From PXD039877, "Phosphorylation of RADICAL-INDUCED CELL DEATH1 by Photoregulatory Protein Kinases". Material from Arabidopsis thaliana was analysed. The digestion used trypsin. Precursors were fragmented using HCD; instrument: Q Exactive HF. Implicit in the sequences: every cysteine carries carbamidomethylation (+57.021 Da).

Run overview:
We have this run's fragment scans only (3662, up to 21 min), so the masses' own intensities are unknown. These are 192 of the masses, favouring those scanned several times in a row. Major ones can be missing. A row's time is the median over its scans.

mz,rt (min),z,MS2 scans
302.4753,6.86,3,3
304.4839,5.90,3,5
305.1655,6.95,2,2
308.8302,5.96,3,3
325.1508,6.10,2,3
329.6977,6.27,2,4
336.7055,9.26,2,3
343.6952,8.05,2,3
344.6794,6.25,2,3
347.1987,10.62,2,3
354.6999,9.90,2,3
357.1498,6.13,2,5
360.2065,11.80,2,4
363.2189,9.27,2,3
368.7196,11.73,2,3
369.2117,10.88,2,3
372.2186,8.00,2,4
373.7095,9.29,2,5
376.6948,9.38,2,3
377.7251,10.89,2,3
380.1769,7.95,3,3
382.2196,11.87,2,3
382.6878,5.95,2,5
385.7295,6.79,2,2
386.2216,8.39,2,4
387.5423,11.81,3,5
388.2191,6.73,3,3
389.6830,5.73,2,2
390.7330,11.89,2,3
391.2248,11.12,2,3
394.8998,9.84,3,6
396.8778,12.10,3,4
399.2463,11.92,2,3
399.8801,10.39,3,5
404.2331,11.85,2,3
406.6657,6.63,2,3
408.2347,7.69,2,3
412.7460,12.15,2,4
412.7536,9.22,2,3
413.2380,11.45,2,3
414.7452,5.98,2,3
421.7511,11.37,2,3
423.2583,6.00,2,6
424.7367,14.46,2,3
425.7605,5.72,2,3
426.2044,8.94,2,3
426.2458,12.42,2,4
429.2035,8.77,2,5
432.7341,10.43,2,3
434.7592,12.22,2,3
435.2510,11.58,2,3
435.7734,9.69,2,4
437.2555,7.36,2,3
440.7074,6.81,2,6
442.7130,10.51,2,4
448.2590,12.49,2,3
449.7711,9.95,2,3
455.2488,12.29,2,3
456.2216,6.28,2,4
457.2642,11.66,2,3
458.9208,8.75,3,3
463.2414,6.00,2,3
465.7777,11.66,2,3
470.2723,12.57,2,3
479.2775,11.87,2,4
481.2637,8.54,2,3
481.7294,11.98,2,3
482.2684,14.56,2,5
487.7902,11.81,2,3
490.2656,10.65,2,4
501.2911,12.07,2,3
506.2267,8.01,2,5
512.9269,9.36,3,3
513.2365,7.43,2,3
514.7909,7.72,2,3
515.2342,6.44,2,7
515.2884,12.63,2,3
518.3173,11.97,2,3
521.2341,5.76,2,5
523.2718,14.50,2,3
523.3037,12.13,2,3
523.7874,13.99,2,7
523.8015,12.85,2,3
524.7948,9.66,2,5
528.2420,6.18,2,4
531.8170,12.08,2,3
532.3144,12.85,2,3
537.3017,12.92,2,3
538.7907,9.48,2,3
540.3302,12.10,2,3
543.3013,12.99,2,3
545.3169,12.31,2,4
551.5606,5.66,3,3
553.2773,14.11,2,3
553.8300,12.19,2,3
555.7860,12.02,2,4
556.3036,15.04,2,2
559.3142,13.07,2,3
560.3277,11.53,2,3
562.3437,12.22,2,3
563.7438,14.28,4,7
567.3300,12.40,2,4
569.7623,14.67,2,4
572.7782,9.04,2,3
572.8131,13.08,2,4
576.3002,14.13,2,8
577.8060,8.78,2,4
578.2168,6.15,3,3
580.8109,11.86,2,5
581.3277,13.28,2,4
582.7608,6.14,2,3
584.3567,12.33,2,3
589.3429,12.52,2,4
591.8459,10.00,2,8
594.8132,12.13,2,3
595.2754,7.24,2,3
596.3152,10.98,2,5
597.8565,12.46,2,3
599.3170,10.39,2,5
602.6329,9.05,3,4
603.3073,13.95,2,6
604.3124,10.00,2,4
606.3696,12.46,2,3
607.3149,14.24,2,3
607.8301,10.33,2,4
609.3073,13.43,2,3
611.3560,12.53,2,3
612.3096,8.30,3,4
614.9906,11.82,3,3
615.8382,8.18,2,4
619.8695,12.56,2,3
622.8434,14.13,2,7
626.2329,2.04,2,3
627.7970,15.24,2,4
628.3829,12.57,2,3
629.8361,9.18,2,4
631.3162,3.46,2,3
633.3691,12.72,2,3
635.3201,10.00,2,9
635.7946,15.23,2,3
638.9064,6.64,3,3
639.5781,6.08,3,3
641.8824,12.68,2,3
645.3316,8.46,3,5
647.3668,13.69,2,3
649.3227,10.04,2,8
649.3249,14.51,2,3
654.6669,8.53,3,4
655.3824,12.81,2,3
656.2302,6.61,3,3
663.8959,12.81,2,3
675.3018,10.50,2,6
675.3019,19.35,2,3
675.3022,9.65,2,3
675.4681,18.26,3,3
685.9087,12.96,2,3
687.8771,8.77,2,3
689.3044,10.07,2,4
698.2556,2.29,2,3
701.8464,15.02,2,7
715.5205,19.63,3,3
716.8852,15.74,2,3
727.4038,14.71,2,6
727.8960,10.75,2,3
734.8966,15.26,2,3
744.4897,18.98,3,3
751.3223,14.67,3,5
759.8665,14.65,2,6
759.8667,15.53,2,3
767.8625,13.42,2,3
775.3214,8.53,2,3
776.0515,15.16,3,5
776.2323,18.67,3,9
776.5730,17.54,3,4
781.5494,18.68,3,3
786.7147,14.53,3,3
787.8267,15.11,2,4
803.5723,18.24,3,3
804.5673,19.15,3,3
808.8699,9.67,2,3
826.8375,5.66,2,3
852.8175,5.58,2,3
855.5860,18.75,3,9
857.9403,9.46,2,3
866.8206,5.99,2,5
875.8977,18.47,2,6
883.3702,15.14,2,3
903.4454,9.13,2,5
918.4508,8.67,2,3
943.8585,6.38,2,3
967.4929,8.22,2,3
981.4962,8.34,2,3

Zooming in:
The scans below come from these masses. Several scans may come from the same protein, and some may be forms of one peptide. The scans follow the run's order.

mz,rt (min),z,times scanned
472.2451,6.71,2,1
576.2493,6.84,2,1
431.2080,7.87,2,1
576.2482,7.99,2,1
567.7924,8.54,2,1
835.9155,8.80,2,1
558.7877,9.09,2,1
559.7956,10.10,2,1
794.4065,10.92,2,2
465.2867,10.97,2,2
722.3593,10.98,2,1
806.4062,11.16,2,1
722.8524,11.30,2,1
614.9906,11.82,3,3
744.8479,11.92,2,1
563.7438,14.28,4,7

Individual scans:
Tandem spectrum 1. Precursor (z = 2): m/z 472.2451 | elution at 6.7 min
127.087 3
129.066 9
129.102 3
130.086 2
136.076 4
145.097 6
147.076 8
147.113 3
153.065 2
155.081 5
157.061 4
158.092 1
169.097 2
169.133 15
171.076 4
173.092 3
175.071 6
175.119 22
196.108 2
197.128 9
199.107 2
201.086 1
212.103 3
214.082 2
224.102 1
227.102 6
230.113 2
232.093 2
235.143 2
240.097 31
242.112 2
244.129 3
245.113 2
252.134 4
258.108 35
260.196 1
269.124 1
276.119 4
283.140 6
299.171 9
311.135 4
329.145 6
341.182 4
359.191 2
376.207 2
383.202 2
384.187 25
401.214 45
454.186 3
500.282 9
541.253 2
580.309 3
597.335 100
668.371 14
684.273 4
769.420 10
Peak identities: 175.119 is y1, 401.214 is y3, 500.282 is y4, 597.335 is y5, 299.171 is y5²⁺, 668.371 is y6, 769.420 is y7, 175.071 is b2, 276.119 is b3, 158.092 is y1-NH3, 383.202 is y3-H2O, 384.187 is y3-NH3, 580.309 is y5-NH3, 376.207 is y7-H2O²⁺, 157.061 is b2-H2O, 258.108 is b3-H2O, 329.145 is b4-H2O, 147.076 is a2, 145.097 is int. TA-CO, 155.081 is int. TA-H2O, 169.097 is int. AP, 169.133 is int. PV-CO, 173.092 is int. TA, 197.128 is int. PV, 199.107 is int. PE-CO, 227.102 is int. PE
Candidate: SSTAPVPER, very high, 99%
From: a variant or close relative of non-specific serine/threonine protein kinase (AXX17_At3g03350, A0A384KXE3)

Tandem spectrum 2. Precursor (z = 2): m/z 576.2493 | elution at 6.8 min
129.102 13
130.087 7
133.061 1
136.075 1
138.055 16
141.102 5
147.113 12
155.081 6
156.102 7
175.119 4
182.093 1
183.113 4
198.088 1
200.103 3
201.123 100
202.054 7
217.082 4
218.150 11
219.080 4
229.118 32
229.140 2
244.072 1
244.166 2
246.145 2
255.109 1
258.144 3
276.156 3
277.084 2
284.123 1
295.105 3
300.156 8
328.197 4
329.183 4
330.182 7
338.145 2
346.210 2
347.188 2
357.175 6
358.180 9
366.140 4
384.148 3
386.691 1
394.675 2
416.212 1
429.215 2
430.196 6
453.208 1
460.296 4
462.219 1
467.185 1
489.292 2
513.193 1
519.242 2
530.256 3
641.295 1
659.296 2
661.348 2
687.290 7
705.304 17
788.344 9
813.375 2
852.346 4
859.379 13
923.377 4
Peak identities: 147.113 is y1, 276.156 is y2, 347.188 is y3, 462.219 is y4, 519.242 is y5, 705.304 is y7, 852.346 is y8, 923.377 is y9, 229.118 is b2, 300.156 is b3, 129.102 is y1-H2O, 130.087 is y1-NH3, 258.144 is y2-H2O, 329.183 is y3-H2O, 687.290 is y7-H2O, 788.344 is y8-CH4SO, 859.379 is y9-CH4SO, 201.123 is a2, 219.080 is int. AM[Oxidation], 277.084 is int. M[Oxidation]E
Candidate: DIAM[Oxidation]EGGS[Formyl]AEK, high, 90%
From: a variant or close relative of non-specific serine/threonine protein kinase (AXX17_At3g03350, A0A384KXE3)

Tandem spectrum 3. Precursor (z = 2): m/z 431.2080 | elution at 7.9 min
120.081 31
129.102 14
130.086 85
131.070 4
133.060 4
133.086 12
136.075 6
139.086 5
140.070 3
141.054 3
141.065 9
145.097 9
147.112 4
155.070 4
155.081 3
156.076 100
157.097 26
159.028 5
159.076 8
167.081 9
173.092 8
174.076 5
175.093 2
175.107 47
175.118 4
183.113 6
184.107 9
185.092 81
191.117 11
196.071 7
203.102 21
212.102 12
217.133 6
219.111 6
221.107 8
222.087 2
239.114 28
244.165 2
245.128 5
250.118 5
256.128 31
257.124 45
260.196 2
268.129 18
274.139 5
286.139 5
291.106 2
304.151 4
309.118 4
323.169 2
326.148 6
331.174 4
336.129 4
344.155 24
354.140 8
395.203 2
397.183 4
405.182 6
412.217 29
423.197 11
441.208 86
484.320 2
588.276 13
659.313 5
Peak identities: 156.076 is y1, 257.124 is y2, 344.155 is y3, 441.208 is y4, 221.107 is y4²⁺, 588.276 is y5, 659.313 is y6, 203.102 is b2, 274.139 is b3, 239.114 is y2-H2O, 326.148 is y3-H2O, 423.197 is y4-H2O, 212.102 is y4-H2O²⁺, 185.092 is b2-H2O, 256.128 is b3-H2O, 175.107 is a2, 145.097 is int. TA-CO, 155.081 is int. TA-H2O, 173.092 is int. TA, 191.117 is int. AF-CO, 217.133 is int. FP-CO, 219.111 is int. AF, 245.128 is int. FP, 268.129 is int. PST-H2O, 286.139 is int. PST, 120.081 is immonium F
Candidate: TTAFPSTH, very high, 99%
From: a variant or close relative of non-specific serine/threonine protein kinase (AXX17_At3g03350, A0A384KXE3)

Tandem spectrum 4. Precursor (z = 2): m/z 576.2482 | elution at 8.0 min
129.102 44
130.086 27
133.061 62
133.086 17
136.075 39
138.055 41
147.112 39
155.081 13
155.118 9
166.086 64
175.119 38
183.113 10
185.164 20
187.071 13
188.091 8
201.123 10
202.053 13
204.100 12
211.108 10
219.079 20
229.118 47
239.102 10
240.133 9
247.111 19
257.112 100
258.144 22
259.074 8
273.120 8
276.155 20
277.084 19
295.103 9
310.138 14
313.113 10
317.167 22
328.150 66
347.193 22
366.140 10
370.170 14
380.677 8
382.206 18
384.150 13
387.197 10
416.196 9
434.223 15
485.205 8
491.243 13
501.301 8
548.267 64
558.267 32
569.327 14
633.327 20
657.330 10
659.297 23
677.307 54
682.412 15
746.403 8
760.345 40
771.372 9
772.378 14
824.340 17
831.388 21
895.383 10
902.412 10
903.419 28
Same precursor as scan 2. A modification may sit on another residue here, which would move the fragments between the two sites. The peaks in common include scan 2's y1, y2 and y3.
Peak identities: 147.112 is y1, 276.155 is y2, 347.193 is y3, 434.223 is y4, 491.243 is y5, 548.267 is y6, 677.307 is y7, 824.340 is y8, 895.383 is y9, 257.112 is b2, 328.150 is b3, 129.102 is y1-H2O, 130.086 is y1-NH3, 258.144 is y2-H2O, 659.297 is y7-H2O, 760.345 is y8-CH4SO, 239.102 is b2-H2O, 310.138 is b3-H2O, 229.118 is a2, 273.120 is int. GGSA
Candidate: [Formyl]-DIAM[Oxidation]EGGSAEK, high, 85%
From: a variant or close relative of non-specific serine/threonine protein kinase (AXX17_At3g03350, A0A384KXE3)

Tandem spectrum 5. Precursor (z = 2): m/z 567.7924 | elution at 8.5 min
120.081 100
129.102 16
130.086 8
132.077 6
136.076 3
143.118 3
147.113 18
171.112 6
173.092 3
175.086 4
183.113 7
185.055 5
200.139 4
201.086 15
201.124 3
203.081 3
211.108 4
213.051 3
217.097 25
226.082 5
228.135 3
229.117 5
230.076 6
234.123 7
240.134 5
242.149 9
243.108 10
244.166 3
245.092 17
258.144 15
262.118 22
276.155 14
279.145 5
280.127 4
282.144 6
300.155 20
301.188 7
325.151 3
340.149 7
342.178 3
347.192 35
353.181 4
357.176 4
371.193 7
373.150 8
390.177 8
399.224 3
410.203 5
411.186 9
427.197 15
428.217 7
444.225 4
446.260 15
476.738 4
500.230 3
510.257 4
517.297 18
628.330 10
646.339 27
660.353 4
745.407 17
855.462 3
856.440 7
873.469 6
Peak identities: 147.113 is y1, 276.155 is y2, 347.192 is y3, 446.260 is y4, 517.297 is y5, 646.339 is y6, 745.407 is y7, 873.469 is y8, 262.118 is b2, 390.177 is b3, 129.102 is y1-H2O, 130.086 is y1-NH3, 258.144 is y2-H2O, 628.330 is y6-H2O, 855.462 is y8-H2O, 856.440 is y8-NH3, 245.092 is b2-NH3, 373.150 is b3-NH3, 234.123 is a2, 143.118 is int. AV-CO, 171.112 is int. AV, 173.092 is int. EA-CO, 200.139 is int. QV-CO, 201.086 is int. EA, 201.124 is int. VE-CO, 211.108 is int. VE-H2O, 228.135 is int. QV, 229.117 is int. VE, 242.149 is int. AVA, 243.108 is int. NQ, 282.144 is int. VEA-H2O, 300.155 is int. VEA, 342.178 is int. NQV, 357.176 is int. QVE, 371.193 is int. EAVA, 399.224 is int. VEAV, 120.081 is immonium F
Candidate: FNQVEAVAEK, very high, 99%
From: a variant or close relative of non-specific serine/threonine protein kinase (AXX17_At3g03350, A0A384KXE3)

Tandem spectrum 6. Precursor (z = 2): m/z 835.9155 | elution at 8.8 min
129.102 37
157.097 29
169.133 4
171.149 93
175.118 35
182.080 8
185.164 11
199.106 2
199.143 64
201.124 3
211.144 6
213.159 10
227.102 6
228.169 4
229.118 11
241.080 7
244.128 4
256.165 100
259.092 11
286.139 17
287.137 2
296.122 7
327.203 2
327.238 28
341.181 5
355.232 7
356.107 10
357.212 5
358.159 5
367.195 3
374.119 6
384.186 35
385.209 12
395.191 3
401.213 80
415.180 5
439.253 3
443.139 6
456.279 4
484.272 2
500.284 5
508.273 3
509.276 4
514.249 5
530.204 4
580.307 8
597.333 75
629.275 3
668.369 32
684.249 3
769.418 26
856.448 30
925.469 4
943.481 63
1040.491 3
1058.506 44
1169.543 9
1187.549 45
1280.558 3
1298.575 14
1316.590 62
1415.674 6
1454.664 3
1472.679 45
Against scan 1, the neutral mass is about 727.34 Da heavier. The peaks in common include scan 1's y1, y3, y4, y5, y6 and y7.
Peak identities: 175.118 is y1, 401.213 is y3, 500.284 is y4, 597.333 is y5, 668.369 is y6, 769.418 is y7, 856.448 is y8, 943.481 is y9, 1058.506 is y10, 1187.549 is y11, 1316.590 is y12, 1472.679 is y14, 199.143 is b2, 256.165 is b3, 355.232 is b4, 484.272 is b5, 287.137 is y2-NH3, 384.186 is y3-NH3, 580.307 is y5-NH3, 925.469 is y9-H2O, 1040.491 is y10-H2O, 1169.543 is y11-H2O, 1298.575 is y12-H2O, 1454.664 is y14-H2O, 171.149 is a2, 228.169 is a3, 327.238 is a4, 456.279 is a5, 129.102 is int. VG-CO, 157.097 is int. VG, 199.106 is int. PE-CO, 201.124 is int. VE-CO, 227.102 is int. PE, 229.118 is int. VE, 241.080 is int. EE-H2O, 259.092 is int. EE, 286.139 is int. GVE, 356.107 is int. EED-H2O, 358.159 is int. VEE, 374.119 is int. EED, 385.209 is int. VGVE, 415.180 is int. GVEE
Candidate: VVGVEEDSSTAPVPER, very high, 99%
From: a variant or close relative of non-specific serine/threonine protein kinase (AXX17_At3g03350, A0A384KXE3)

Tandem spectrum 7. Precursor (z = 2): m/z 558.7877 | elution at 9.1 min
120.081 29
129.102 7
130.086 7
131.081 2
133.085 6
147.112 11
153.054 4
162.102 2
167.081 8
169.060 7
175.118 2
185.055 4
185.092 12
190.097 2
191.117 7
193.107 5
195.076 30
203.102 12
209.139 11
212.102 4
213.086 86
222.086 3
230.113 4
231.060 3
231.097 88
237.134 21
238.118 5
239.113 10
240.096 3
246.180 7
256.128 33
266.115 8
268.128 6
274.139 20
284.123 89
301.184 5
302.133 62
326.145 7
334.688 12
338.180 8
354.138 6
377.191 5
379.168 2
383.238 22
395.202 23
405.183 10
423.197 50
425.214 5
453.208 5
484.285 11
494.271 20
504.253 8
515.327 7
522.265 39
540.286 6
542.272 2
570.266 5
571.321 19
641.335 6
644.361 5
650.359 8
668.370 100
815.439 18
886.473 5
Peak identities: 147.112 is y1, 246.180 is y2, 383.238 is y3, 484.285 is y4, 571.321 is y5, 668.370 is y6, 334.688 is y6²⁺, 815.439 is y7, 886.473 is y8, 231.097 is b2, 302.133 is b3, 129.102 is y1-H2O, 130.086 is y1-NH3, 650.359 is y6-H2O, 213.086 is b2-H2O, 284.123 is b3-H2O, 203.102 is a2, 274.139 is a3, 167.081 is int. PS-H2O, 185.092 is int. PS, 209.139 is int. HV-CO, 237.134 is int. HV, 239.113 is int. TH, 326.145 is int. STH, 338.180 is int. THV, 423.197 is int. PSTH, 425.214 is int. STHV, 522.265 is int. PSTHV, 120.081 is immonium F
Candidate: [Formyl]-TTAFPSTHVK, high, 85%
From: a variant or close relative of non-specific serine/threonine protein kinase (AXX17_At3g03350, A0A384KXE3)

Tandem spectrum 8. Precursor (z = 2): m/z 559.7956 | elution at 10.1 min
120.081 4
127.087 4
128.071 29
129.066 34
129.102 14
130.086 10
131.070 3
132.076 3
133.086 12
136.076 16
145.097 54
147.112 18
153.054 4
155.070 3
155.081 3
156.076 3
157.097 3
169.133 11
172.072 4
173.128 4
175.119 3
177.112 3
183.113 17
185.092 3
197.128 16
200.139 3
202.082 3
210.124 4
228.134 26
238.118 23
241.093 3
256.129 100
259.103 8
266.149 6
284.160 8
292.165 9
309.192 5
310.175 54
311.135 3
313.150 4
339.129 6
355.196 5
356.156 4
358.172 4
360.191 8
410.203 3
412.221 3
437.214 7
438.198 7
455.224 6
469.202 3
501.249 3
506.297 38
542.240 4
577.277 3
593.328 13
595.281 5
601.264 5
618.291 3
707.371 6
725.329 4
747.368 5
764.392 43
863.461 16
Peak identities: 147.112 is y1, 310.175 is y2, 506.297 is y4, 593.328 is y5, 707.371 is y6, 764.392 is y7, 863.461 is y8, 128.071 is b1, 256.129 is b2, 355.196 is b3, 412.221 is b4, 129.102 is y1-H2O, 130.086 is y1-NH3, 292.165 is y2-H2O, 747.368 is y7-NH3, 238.118 is b2-H2O, 595.281 is b6-H2O, 228.134 is a2, 157.097 is int. VG, 169.133 is int. PV-CO, 172.072 is int. GN, 185.092 is int. SP, 197.128 is int. PV, 202.082 is int. NS, 241.093 is int. GNS-H2O, 259.103 is int. GNS, 266.149 is int. SPV-H2O, 284.160 is int. SPV, 356.156 is int. GNSP, 358.172 is int. VGNS, 360.191 is int. PVY, 136.076 is immonium Y
Candidate: [Formyl]-VQVGNSPVYK, high, 90%
From: non-specific serine/threonine protein kinase (AXX17_At3g03350, A0A384KXE3)

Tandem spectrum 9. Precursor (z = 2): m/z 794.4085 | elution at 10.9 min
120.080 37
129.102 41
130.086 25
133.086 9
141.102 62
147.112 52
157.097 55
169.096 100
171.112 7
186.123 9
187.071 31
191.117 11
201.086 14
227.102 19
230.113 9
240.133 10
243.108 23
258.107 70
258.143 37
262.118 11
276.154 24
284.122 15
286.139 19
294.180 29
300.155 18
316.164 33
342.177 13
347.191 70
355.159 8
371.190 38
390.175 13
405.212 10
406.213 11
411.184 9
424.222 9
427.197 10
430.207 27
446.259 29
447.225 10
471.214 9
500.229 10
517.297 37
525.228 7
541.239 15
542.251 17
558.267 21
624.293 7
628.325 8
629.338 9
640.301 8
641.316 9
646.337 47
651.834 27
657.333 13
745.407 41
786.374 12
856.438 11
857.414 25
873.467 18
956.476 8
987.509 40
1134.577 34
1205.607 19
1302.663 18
Compared with scan 5, this peptide measures about 453.23 Da heavier. Shared peaks include that scan's y1, y2, y3, y4, y5, y6, y7 and y8.
Peak identities: 147.112 is y1, 276.154 is y2, 347.191 is y3, 446.259 is y4, 517.297 is y5, 646.337 is y6, 745.407 is y7, 873.467 is y8, 987.509 is y9, 1134.577 is y10, 1205.607 is y11, 1302.663 is y12, 651.834 is y12²⁺, 157.097 is b2, 286.139 is b3, 130.086 is y1-NH3, 628.325 is y6-H2O, 856.438 is y8-NH3, 129.102 is a2, 258.143 is a3, 141.102 is int. PA-CO, 169.096 is int. PA, 171.112 is int. AV, 187.071 is int. GE, 201.086 is int. EA, 227.102 is int. EP, 243.108 is int. NQ, 262.118 is int. FN, 284.122 is int. GEP, 300.155 is int. VEA, 316.164 is int. PAF, 342.177 is int. NQV, 355.159 is int. GEPA, 371.190 is int. EAVA, 390.175 is int. FNQ, 430.207 is int. PAFN, 471.214 is int. NQVE, 558.267 is int. PAFNQ, 657.333 is int. PAFNQV, 120.080 is immonium F
Candidate: VGEPAFNQVEAVAEK, high, 90%
From: a variant or close relative of non-specific serine/threonine protein kinase (AXX17_At3g03350, A0A384KXE3)

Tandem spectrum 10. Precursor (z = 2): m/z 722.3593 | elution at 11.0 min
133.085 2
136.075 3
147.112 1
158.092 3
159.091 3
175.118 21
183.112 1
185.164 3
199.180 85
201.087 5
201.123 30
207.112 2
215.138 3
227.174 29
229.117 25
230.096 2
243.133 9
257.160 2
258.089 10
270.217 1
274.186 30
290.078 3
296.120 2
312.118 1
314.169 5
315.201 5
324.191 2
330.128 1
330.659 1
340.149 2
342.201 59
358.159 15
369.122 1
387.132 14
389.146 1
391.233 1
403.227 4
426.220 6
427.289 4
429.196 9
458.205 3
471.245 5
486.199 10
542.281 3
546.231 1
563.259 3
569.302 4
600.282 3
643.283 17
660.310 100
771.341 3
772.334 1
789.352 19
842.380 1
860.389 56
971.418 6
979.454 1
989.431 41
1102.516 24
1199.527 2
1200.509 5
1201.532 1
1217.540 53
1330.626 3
Peak identities: 175.118 is y1, 274.186 is y2, 403.227 is y3, 563.259 is y4, 660.310 is y5, 789.352 is y6, 860.389 is y7, 989.431 is y8, 1102.516 is y9, 1217.540 is y10, 1330.626 is y11, 227.174 is b2, 342.201 is b3, 158.092 is y1-NH3, 257.160 is y2-NH3, 546.231 is y4-NH3, 643.283 is y5-NH3, 771.341 is y6-H2O, 842.380 is y7-H2O, 971.418 is y8-H2O, 1199.527 is y10-H2O, 1200.509 is y10-NH3, 324.191 is b3-H2O, 199.180 is a2, 201.087 is int. EA, 201.123 is int. ID-CO, 215.138 is int. LE-CO, 229.117 is int. ID, 230.096 is int. PC-CO, 243.133 is int. LE, 258.089 is int. PC, 290.078 is int. CE, 312.118 is int. EAE-H2O, 314.169 is int. LEA, 330.128 is int. EAE, 340.149 is int. DLE-H2O, 358.159 is int. DLE, 369.122 is int. EPC-H2O, 387.132 is int. EPC, 389.146 is int. CEV, 429.196 is int. DLEA, 471.245 is int. IDLE, 486.199 is int. PCEV
Candidate: LIDLEAEPCEVR, very high, 99%
From: a variant or close relative of non-specific serine/threonine protein kinase (AXX17_At3g03350, A0A384KXE3)

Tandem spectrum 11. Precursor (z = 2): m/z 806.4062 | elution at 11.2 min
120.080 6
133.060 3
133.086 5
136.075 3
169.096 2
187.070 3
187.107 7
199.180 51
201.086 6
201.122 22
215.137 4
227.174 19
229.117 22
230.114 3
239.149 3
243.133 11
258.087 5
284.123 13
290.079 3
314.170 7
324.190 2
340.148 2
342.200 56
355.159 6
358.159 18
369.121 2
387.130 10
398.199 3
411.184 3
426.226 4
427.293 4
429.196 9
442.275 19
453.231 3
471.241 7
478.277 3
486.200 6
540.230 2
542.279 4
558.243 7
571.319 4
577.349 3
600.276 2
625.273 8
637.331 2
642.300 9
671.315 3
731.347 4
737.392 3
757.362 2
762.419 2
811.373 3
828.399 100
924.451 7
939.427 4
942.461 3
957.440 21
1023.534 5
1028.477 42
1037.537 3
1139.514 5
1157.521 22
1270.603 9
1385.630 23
Compared with scan 10, this peptide measures about 168.09 Da heavier. Shared peaks include that scan's b2 and b3. Moved by the same mass: that scan's y2 to 442.275 (y4 here), y3 to 571.319 (y5 here), y4 to 731.347 (y6 here), y5 to 828.399 (y7 here), y6 to 957.440 (y8 here).
Peak identities: 187.107 is y2, 442.275 is y4, 571.319 is y5, 731.347 is y6, 828.399 is y7, 957.440 is y8, 1028.477 is y9, 1157.521 is y10, 1270.603 is y11, 1385.630 is y12, 227.174 is b2, 342.200 is b3, 169.096 is y2-H2O, 811.373 is y7-NH3, 939.427 is y8-H2O, 1139.514 is y10-H2O, 324.190 is b3-H2O, 199.180 is a2, 201.086 is int. EA, 201.122 is int. ID-CO, 215.137 is int. LE-CO, 229.117 is int. ID, 243.133 is int. LE, 258.087 is int. PC, 290.079 is int. CE, 314.170 is int. LEA, 340.148 is int. DLE-H2O, 358.159 is int. DLE, 369.121 is int. EPC-H2O, 387.130 is int. EPC, 429.196 is int. DLEA, 471.241 is int. IDLE, 486.200 is int. PCEV, 642.300 is int. PCEVR
Candidate: LIDLEAEPCEVRPA, very high, 99%
From: a variant or close relative of non-specific serine/threonine protein kinase (AXX17_At3g03350, A0A384KXE3)

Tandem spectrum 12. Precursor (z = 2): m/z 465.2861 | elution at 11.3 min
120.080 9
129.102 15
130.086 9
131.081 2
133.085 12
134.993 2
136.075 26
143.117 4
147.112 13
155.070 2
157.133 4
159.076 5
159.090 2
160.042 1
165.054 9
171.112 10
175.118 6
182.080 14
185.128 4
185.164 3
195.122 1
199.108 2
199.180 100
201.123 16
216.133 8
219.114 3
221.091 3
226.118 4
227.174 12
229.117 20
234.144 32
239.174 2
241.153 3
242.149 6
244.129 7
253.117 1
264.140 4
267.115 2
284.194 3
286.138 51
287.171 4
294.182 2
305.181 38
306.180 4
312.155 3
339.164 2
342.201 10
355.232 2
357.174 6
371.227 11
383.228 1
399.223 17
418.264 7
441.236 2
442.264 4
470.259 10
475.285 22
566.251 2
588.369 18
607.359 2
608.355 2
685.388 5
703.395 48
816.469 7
Peak identities: 147.112 is y1, 234.144 is y2, 305.181 is y3, 418.264 is y4, 475.285 is y5, 588.369 is y6, 703.395 is y7, 227.174 is b2, 342.201 is b3, 129.102 is y1-H2O, 130.086 is y1-NH3, 216.133 is y2-H2O, 287.171 is y3-H2O, 201.123 is y4-NH3²⁺, 685.388 is y7-H2O, 199.180 is a2, 131.081 is int. AS-CO, 143.117 is int. LG-CO, 157.133 is int. LA-CO, 159.076 is int. AS, 171.112 is int. LG, 185.128 is int. LA, 229.117 is int. ID, 242.149 is int. GLA, 284.194 is int. LGL, 286.138 is int. DLG, 355.232 is int. LGLA, 399.223 is int. IDLG
Candidate: LIDLGLASK, very high, 99%
From: a variant or close relative of non-specific serine/threonine protein kinase (AXX17_At3g03350, A0A384KXE3)

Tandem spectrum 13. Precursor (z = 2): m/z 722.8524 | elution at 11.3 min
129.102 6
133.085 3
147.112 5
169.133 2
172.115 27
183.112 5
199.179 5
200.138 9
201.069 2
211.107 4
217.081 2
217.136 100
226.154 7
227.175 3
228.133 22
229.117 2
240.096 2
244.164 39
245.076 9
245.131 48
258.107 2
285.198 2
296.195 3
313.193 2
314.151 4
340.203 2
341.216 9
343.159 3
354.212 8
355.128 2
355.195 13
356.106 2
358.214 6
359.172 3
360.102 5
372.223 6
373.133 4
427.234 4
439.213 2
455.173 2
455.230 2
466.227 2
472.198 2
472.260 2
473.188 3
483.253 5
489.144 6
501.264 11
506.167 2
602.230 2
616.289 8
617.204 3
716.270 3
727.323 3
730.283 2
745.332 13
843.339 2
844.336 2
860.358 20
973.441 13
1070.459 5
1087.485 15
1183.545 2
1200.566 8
Peak identities: 147.112 is y1, 244.164 is y2, 372.223 is y3, 501.264 is y4, 616.289 is y5, 745.332 is y6, 860.358 is y7, 973.441 is y8, 1087.485 is y9, 1200.566 is y10, 245.131 is b2, 358.214 is b3, 472.260 is b4, 129.102 is y1-H2O, 226.154 is y2-H2O, 354.212 is y3-H2O, 355.195 is y3-NH3, 483.253 is y4-H2O, 727.323 is y6-H2O, 843.339 is y7-NH3, 1070.459 is y9-NH3, 340.203 is b3-H2O, 455.230 is b4-NH3, 217.136 is a2, 199.179 is int. LL-CO, 200.138 is int. LN-CO, 217.081 is int. DE-CO, 227.175 is int. LL, 228.133 is int. LN, 229.117 is int. LD, 240.096 is int. EQ-H2O, 245.076 is int. DE, 258.107 is int. EQ, 341.216 is int. LLN, 343.159 is int. NLD, 360.102 is int. DED, 373.133 is int. DEQ, 472.198 is int. NLDE, 473.188 is int. LDED, 489.144 is int. DEDE
Candidate: MLLNLDEDEQPK, very high, 99%
From: a variant or close relative of non-specific serine/threonine protein kinase (AXX17_At3g03350, A0A384KXE3)

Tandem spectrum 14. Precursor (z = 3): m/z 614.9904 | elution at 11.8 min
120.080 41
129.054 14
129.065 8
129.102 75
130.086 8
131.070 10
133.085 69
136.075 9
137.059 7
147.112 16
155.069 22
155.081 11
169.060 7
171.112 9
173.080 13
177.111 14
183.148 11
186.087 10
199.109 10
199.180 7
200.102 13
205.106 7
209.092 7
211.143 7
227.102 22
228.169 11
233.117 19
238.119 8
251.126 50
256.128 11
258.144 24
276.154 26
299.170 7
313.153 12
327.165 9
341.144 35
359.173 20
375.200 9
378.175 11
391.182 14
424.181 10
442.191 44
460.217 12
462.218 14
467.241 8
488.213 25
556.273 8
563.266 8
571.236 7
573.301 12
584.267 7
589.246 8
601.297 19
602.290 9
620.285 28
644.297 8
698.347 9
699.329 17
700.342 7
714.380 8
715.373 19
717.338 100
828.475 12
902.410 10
Peak identities: 147.112 is y1, 276.154 is y2, 391.182 is y3, 462.218 is y4, 563.266 is y5, 620.285 is y6, 717.338 is y7, 359.173 is y7²⁺, 902.410 is y9, 228.169 is b2, 715.373 is b6, 129.102 is y1-H2O, 130.086 is y1-NH3, 258.144 is y2-H2O, 699.329 is y7-H2O, 211.143 is b2-NH3, 698.347 is b6-NH3, 238.119 is int. PGT-H2O, 256.128 is int. PGT, 299.170 is int. LGQ, 327.165 is int. PGTA, 341.144 is int. PEN, 375.200 is int. NFL, 442.191 is int. PGTAD, 488.213 is int. PENF, 571.236 is int. PGTADE, 601.297 is int. PENFL, 714.380 is int. PENFLL, 120.080 is immonium F
Candidate: VKPENFLLGQPGTADEK, very high, 99%
From: non-specific serine/threonine protein kinase (AXX17_At3g03350, A0A384KXE3)

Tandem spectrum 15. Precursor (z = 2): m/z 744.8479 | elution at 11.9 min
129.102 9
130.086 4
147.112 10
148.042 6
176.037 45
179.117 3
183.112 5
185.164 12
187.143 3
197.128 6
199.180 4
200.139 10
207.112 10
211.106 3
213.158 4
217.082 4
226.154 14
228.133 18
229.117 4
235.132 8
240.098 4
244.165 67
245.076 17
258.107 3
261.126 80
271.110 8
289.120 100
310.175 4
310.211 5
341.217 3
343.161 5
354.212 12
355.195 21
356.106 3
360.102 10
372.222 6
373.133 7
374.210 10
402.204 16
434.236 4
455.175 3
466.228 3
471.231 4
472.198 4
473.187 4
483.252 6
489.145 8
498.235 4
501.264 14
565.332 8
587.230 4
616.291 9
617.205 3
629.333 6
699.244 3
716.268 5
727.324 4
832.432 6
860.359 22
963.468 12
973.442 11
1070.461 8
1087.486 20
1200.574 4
Compared with scan 13, this peptide measures about 43.99 Da heavier. The peaks in common include that scan's y2, y3, y4, y5, y7, y8, y9 and y10. Moved by the same mass: that scan's b2 to 289.120, b3 to 402.204.
Peak identities: 147.112 is y1, 244.165 is y2, 372.222 is y3, 501.264 is y4, 616.291 is y5, 860.359 is y7, 973.442 is y8, 1087.486 is y9, 1200.574 is y10, 176.037 is b1, 289.120 is b2, 402.204 is b3, 629.333 is b5, 129.102 is y1-H2O, 130.086 is y1-NH3, 226.154 is y2-H2O, 354.212 is y3-H2O, 355.195 is y3-NH3, 483.252 is y4-H2O, 1070.461 is y9-NH3, 271.110 is b2-H2O, 498.235 is b4-H2O, 565.332 is b5-CH4SO, 727.324 is b6-NH3, 148.042 is a1, 261.126 is a2, 374.210 is a3, 200.139 is int. LN-CO, 217.082 is int. DE-CO, 228.133 is int. LN, 229.117 is int. LD, 240.098 is int. EQ-H2O, 245.076 is int. DE, 258.107 is int. EQ, 341.217 is int. LLN, 343.161 is int. NLD, 360.102 is int. DED, 373.133 is int. DEQ, 473.187 is int. LDED, 489.145 is int. DEDE
Candidate: [Formyl]-M[Oxidation]LLNLDEDEQPK, high, 90%
From: a variant or close relative of non-specific serine/threonine protein kinase (AXX17_At3g03350, A0A384KXE3)

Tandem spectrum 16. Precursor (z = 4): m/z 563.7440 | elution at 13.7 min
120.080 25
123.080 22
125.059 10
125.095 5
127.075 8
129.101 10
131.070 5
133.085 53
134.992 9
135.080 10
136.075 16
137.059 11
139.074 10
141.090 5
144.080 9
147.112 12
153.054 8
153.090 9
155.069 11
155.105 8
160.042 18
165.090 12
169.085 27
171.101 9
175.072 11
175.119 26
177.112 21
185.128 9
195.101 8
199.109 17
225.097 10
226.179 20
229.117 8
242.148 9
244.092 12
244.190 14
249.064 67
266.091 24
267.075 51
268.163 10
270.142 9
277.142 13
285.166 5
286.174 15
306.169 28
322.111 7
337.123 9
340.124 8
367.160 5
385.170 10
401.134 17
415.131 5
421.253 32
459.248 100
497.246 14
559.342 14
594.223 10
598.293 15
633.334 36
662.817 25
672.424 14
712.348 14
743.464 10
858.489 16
Peak identities: 175.119 is y1, 421.253 is y3, 633.334 is y5, 459.248 is y7²⁺, 598.293 is y9²⁺, 662.817 is y10²⁺, 712.348 is y11²⁺, 340.124 is b3, 415.131 is b7²⁺, 322.111 is b3-H2O, 594.223 is b6-H3PO4, 175.072 is a2, 497.246 is int. DQRP, 120.080 is immonium F, 136.075 is immonium Y
Candidate: DSHS[Phospho]GQHVEYDQRPDVFR, high, 85% or DS[Phospho]HSGQHVEYDQRPDVFR, very low, 10%
From: non-specific serine/threonine protein kinase (AXX17_At3g03350, A0A384KXE3)

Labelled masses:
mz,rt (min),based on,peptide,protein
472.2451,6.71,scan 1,SSTAPVPER,a variant or close relative of non-specific serine/threonine protein kinase (A0A384KXE3)
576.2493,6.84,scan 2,DIAM[Oxidation]EGGS[Formyl]AEK,a variant or close relative of non-specific serine/threonine protein kinase (A0A384KXE3)
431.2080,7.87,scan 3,TTAFPSTH,a variant or close relative of non-specific serine/threonine protein kinase (A0A384KXE3)
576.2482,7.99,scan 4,[Formyl]-DIAM[Oxidation]EGGSAEK,a variant or close relative of non-specific serine/threonine protein kinase (A0A384KXE3)
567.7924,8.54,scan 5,FNQVEAVAEK,a variant or close relative of non-specific serine/threonine protein kinase (A0A384KXE3)
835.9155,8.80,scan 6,VVGVEEDSSTAPVPER,a variant or close relative of non-specific serine/threonine protein kinase (A0A384KXE3)
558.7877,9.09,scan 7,[Formyl]-TTAFPSTHVK,a variant or close relative of non-specific serine/threonine protein kinase (A0A384KXE3)
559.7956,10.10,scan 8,[Formyl]-VQVGNSPVYK,non-specific serine/threonine protein kinase (A0A384KXE3)
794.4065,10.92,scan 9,VGEPAFNQVEAVAEK,a variant or close relative of non-specific serine/threonine protein kinase (A0A384KXE3)
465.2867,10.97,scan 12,LIDLGLASK,a variant or close relative of non-specific serine/threonine protein kinase (A0A384KXE3)
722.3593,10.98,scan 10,LIDLEAEPCEVR,a variant or close relative of non-specific serine/threonine protein kinase (A0A384KXE3)
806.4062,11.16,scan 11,LIDLEAEPCEVRPA,a variant or close relative of non-specific serine/threonine protein kinase (A0A384KXE3)
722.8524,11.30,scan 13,MLLNLDEDEQPK,a variant or close relative of non-specific serine/threonine protein kinase (A0A384KXE3)
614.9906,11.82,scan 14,VKPENFLLGQPGTADEK,non-specific serine/threonine protein kinase (A0A384KXE3)
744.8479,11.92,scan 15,[Formyl]-M[Oxidation]LLNLDEDEQPK,a variant or close relative of non-specific serine/threonine protein kinase (A0A384KXE3)
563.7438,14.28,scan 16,DSHS[Phospho]GQHVEYDQRPDVFR (site uncertain),non-specific serine/threonine protein kinase (A0A384KXE3)

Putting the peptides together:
- Scans 1, 2, 3, 4, 5, 6, 7, 8, 9, 10, 11, 12, 13, 14, 15 and 16: 14 peptides of non-specific serine/threonine protein kinase (AXX17_At3g03350, A0A384KXE3) or of its close relatives.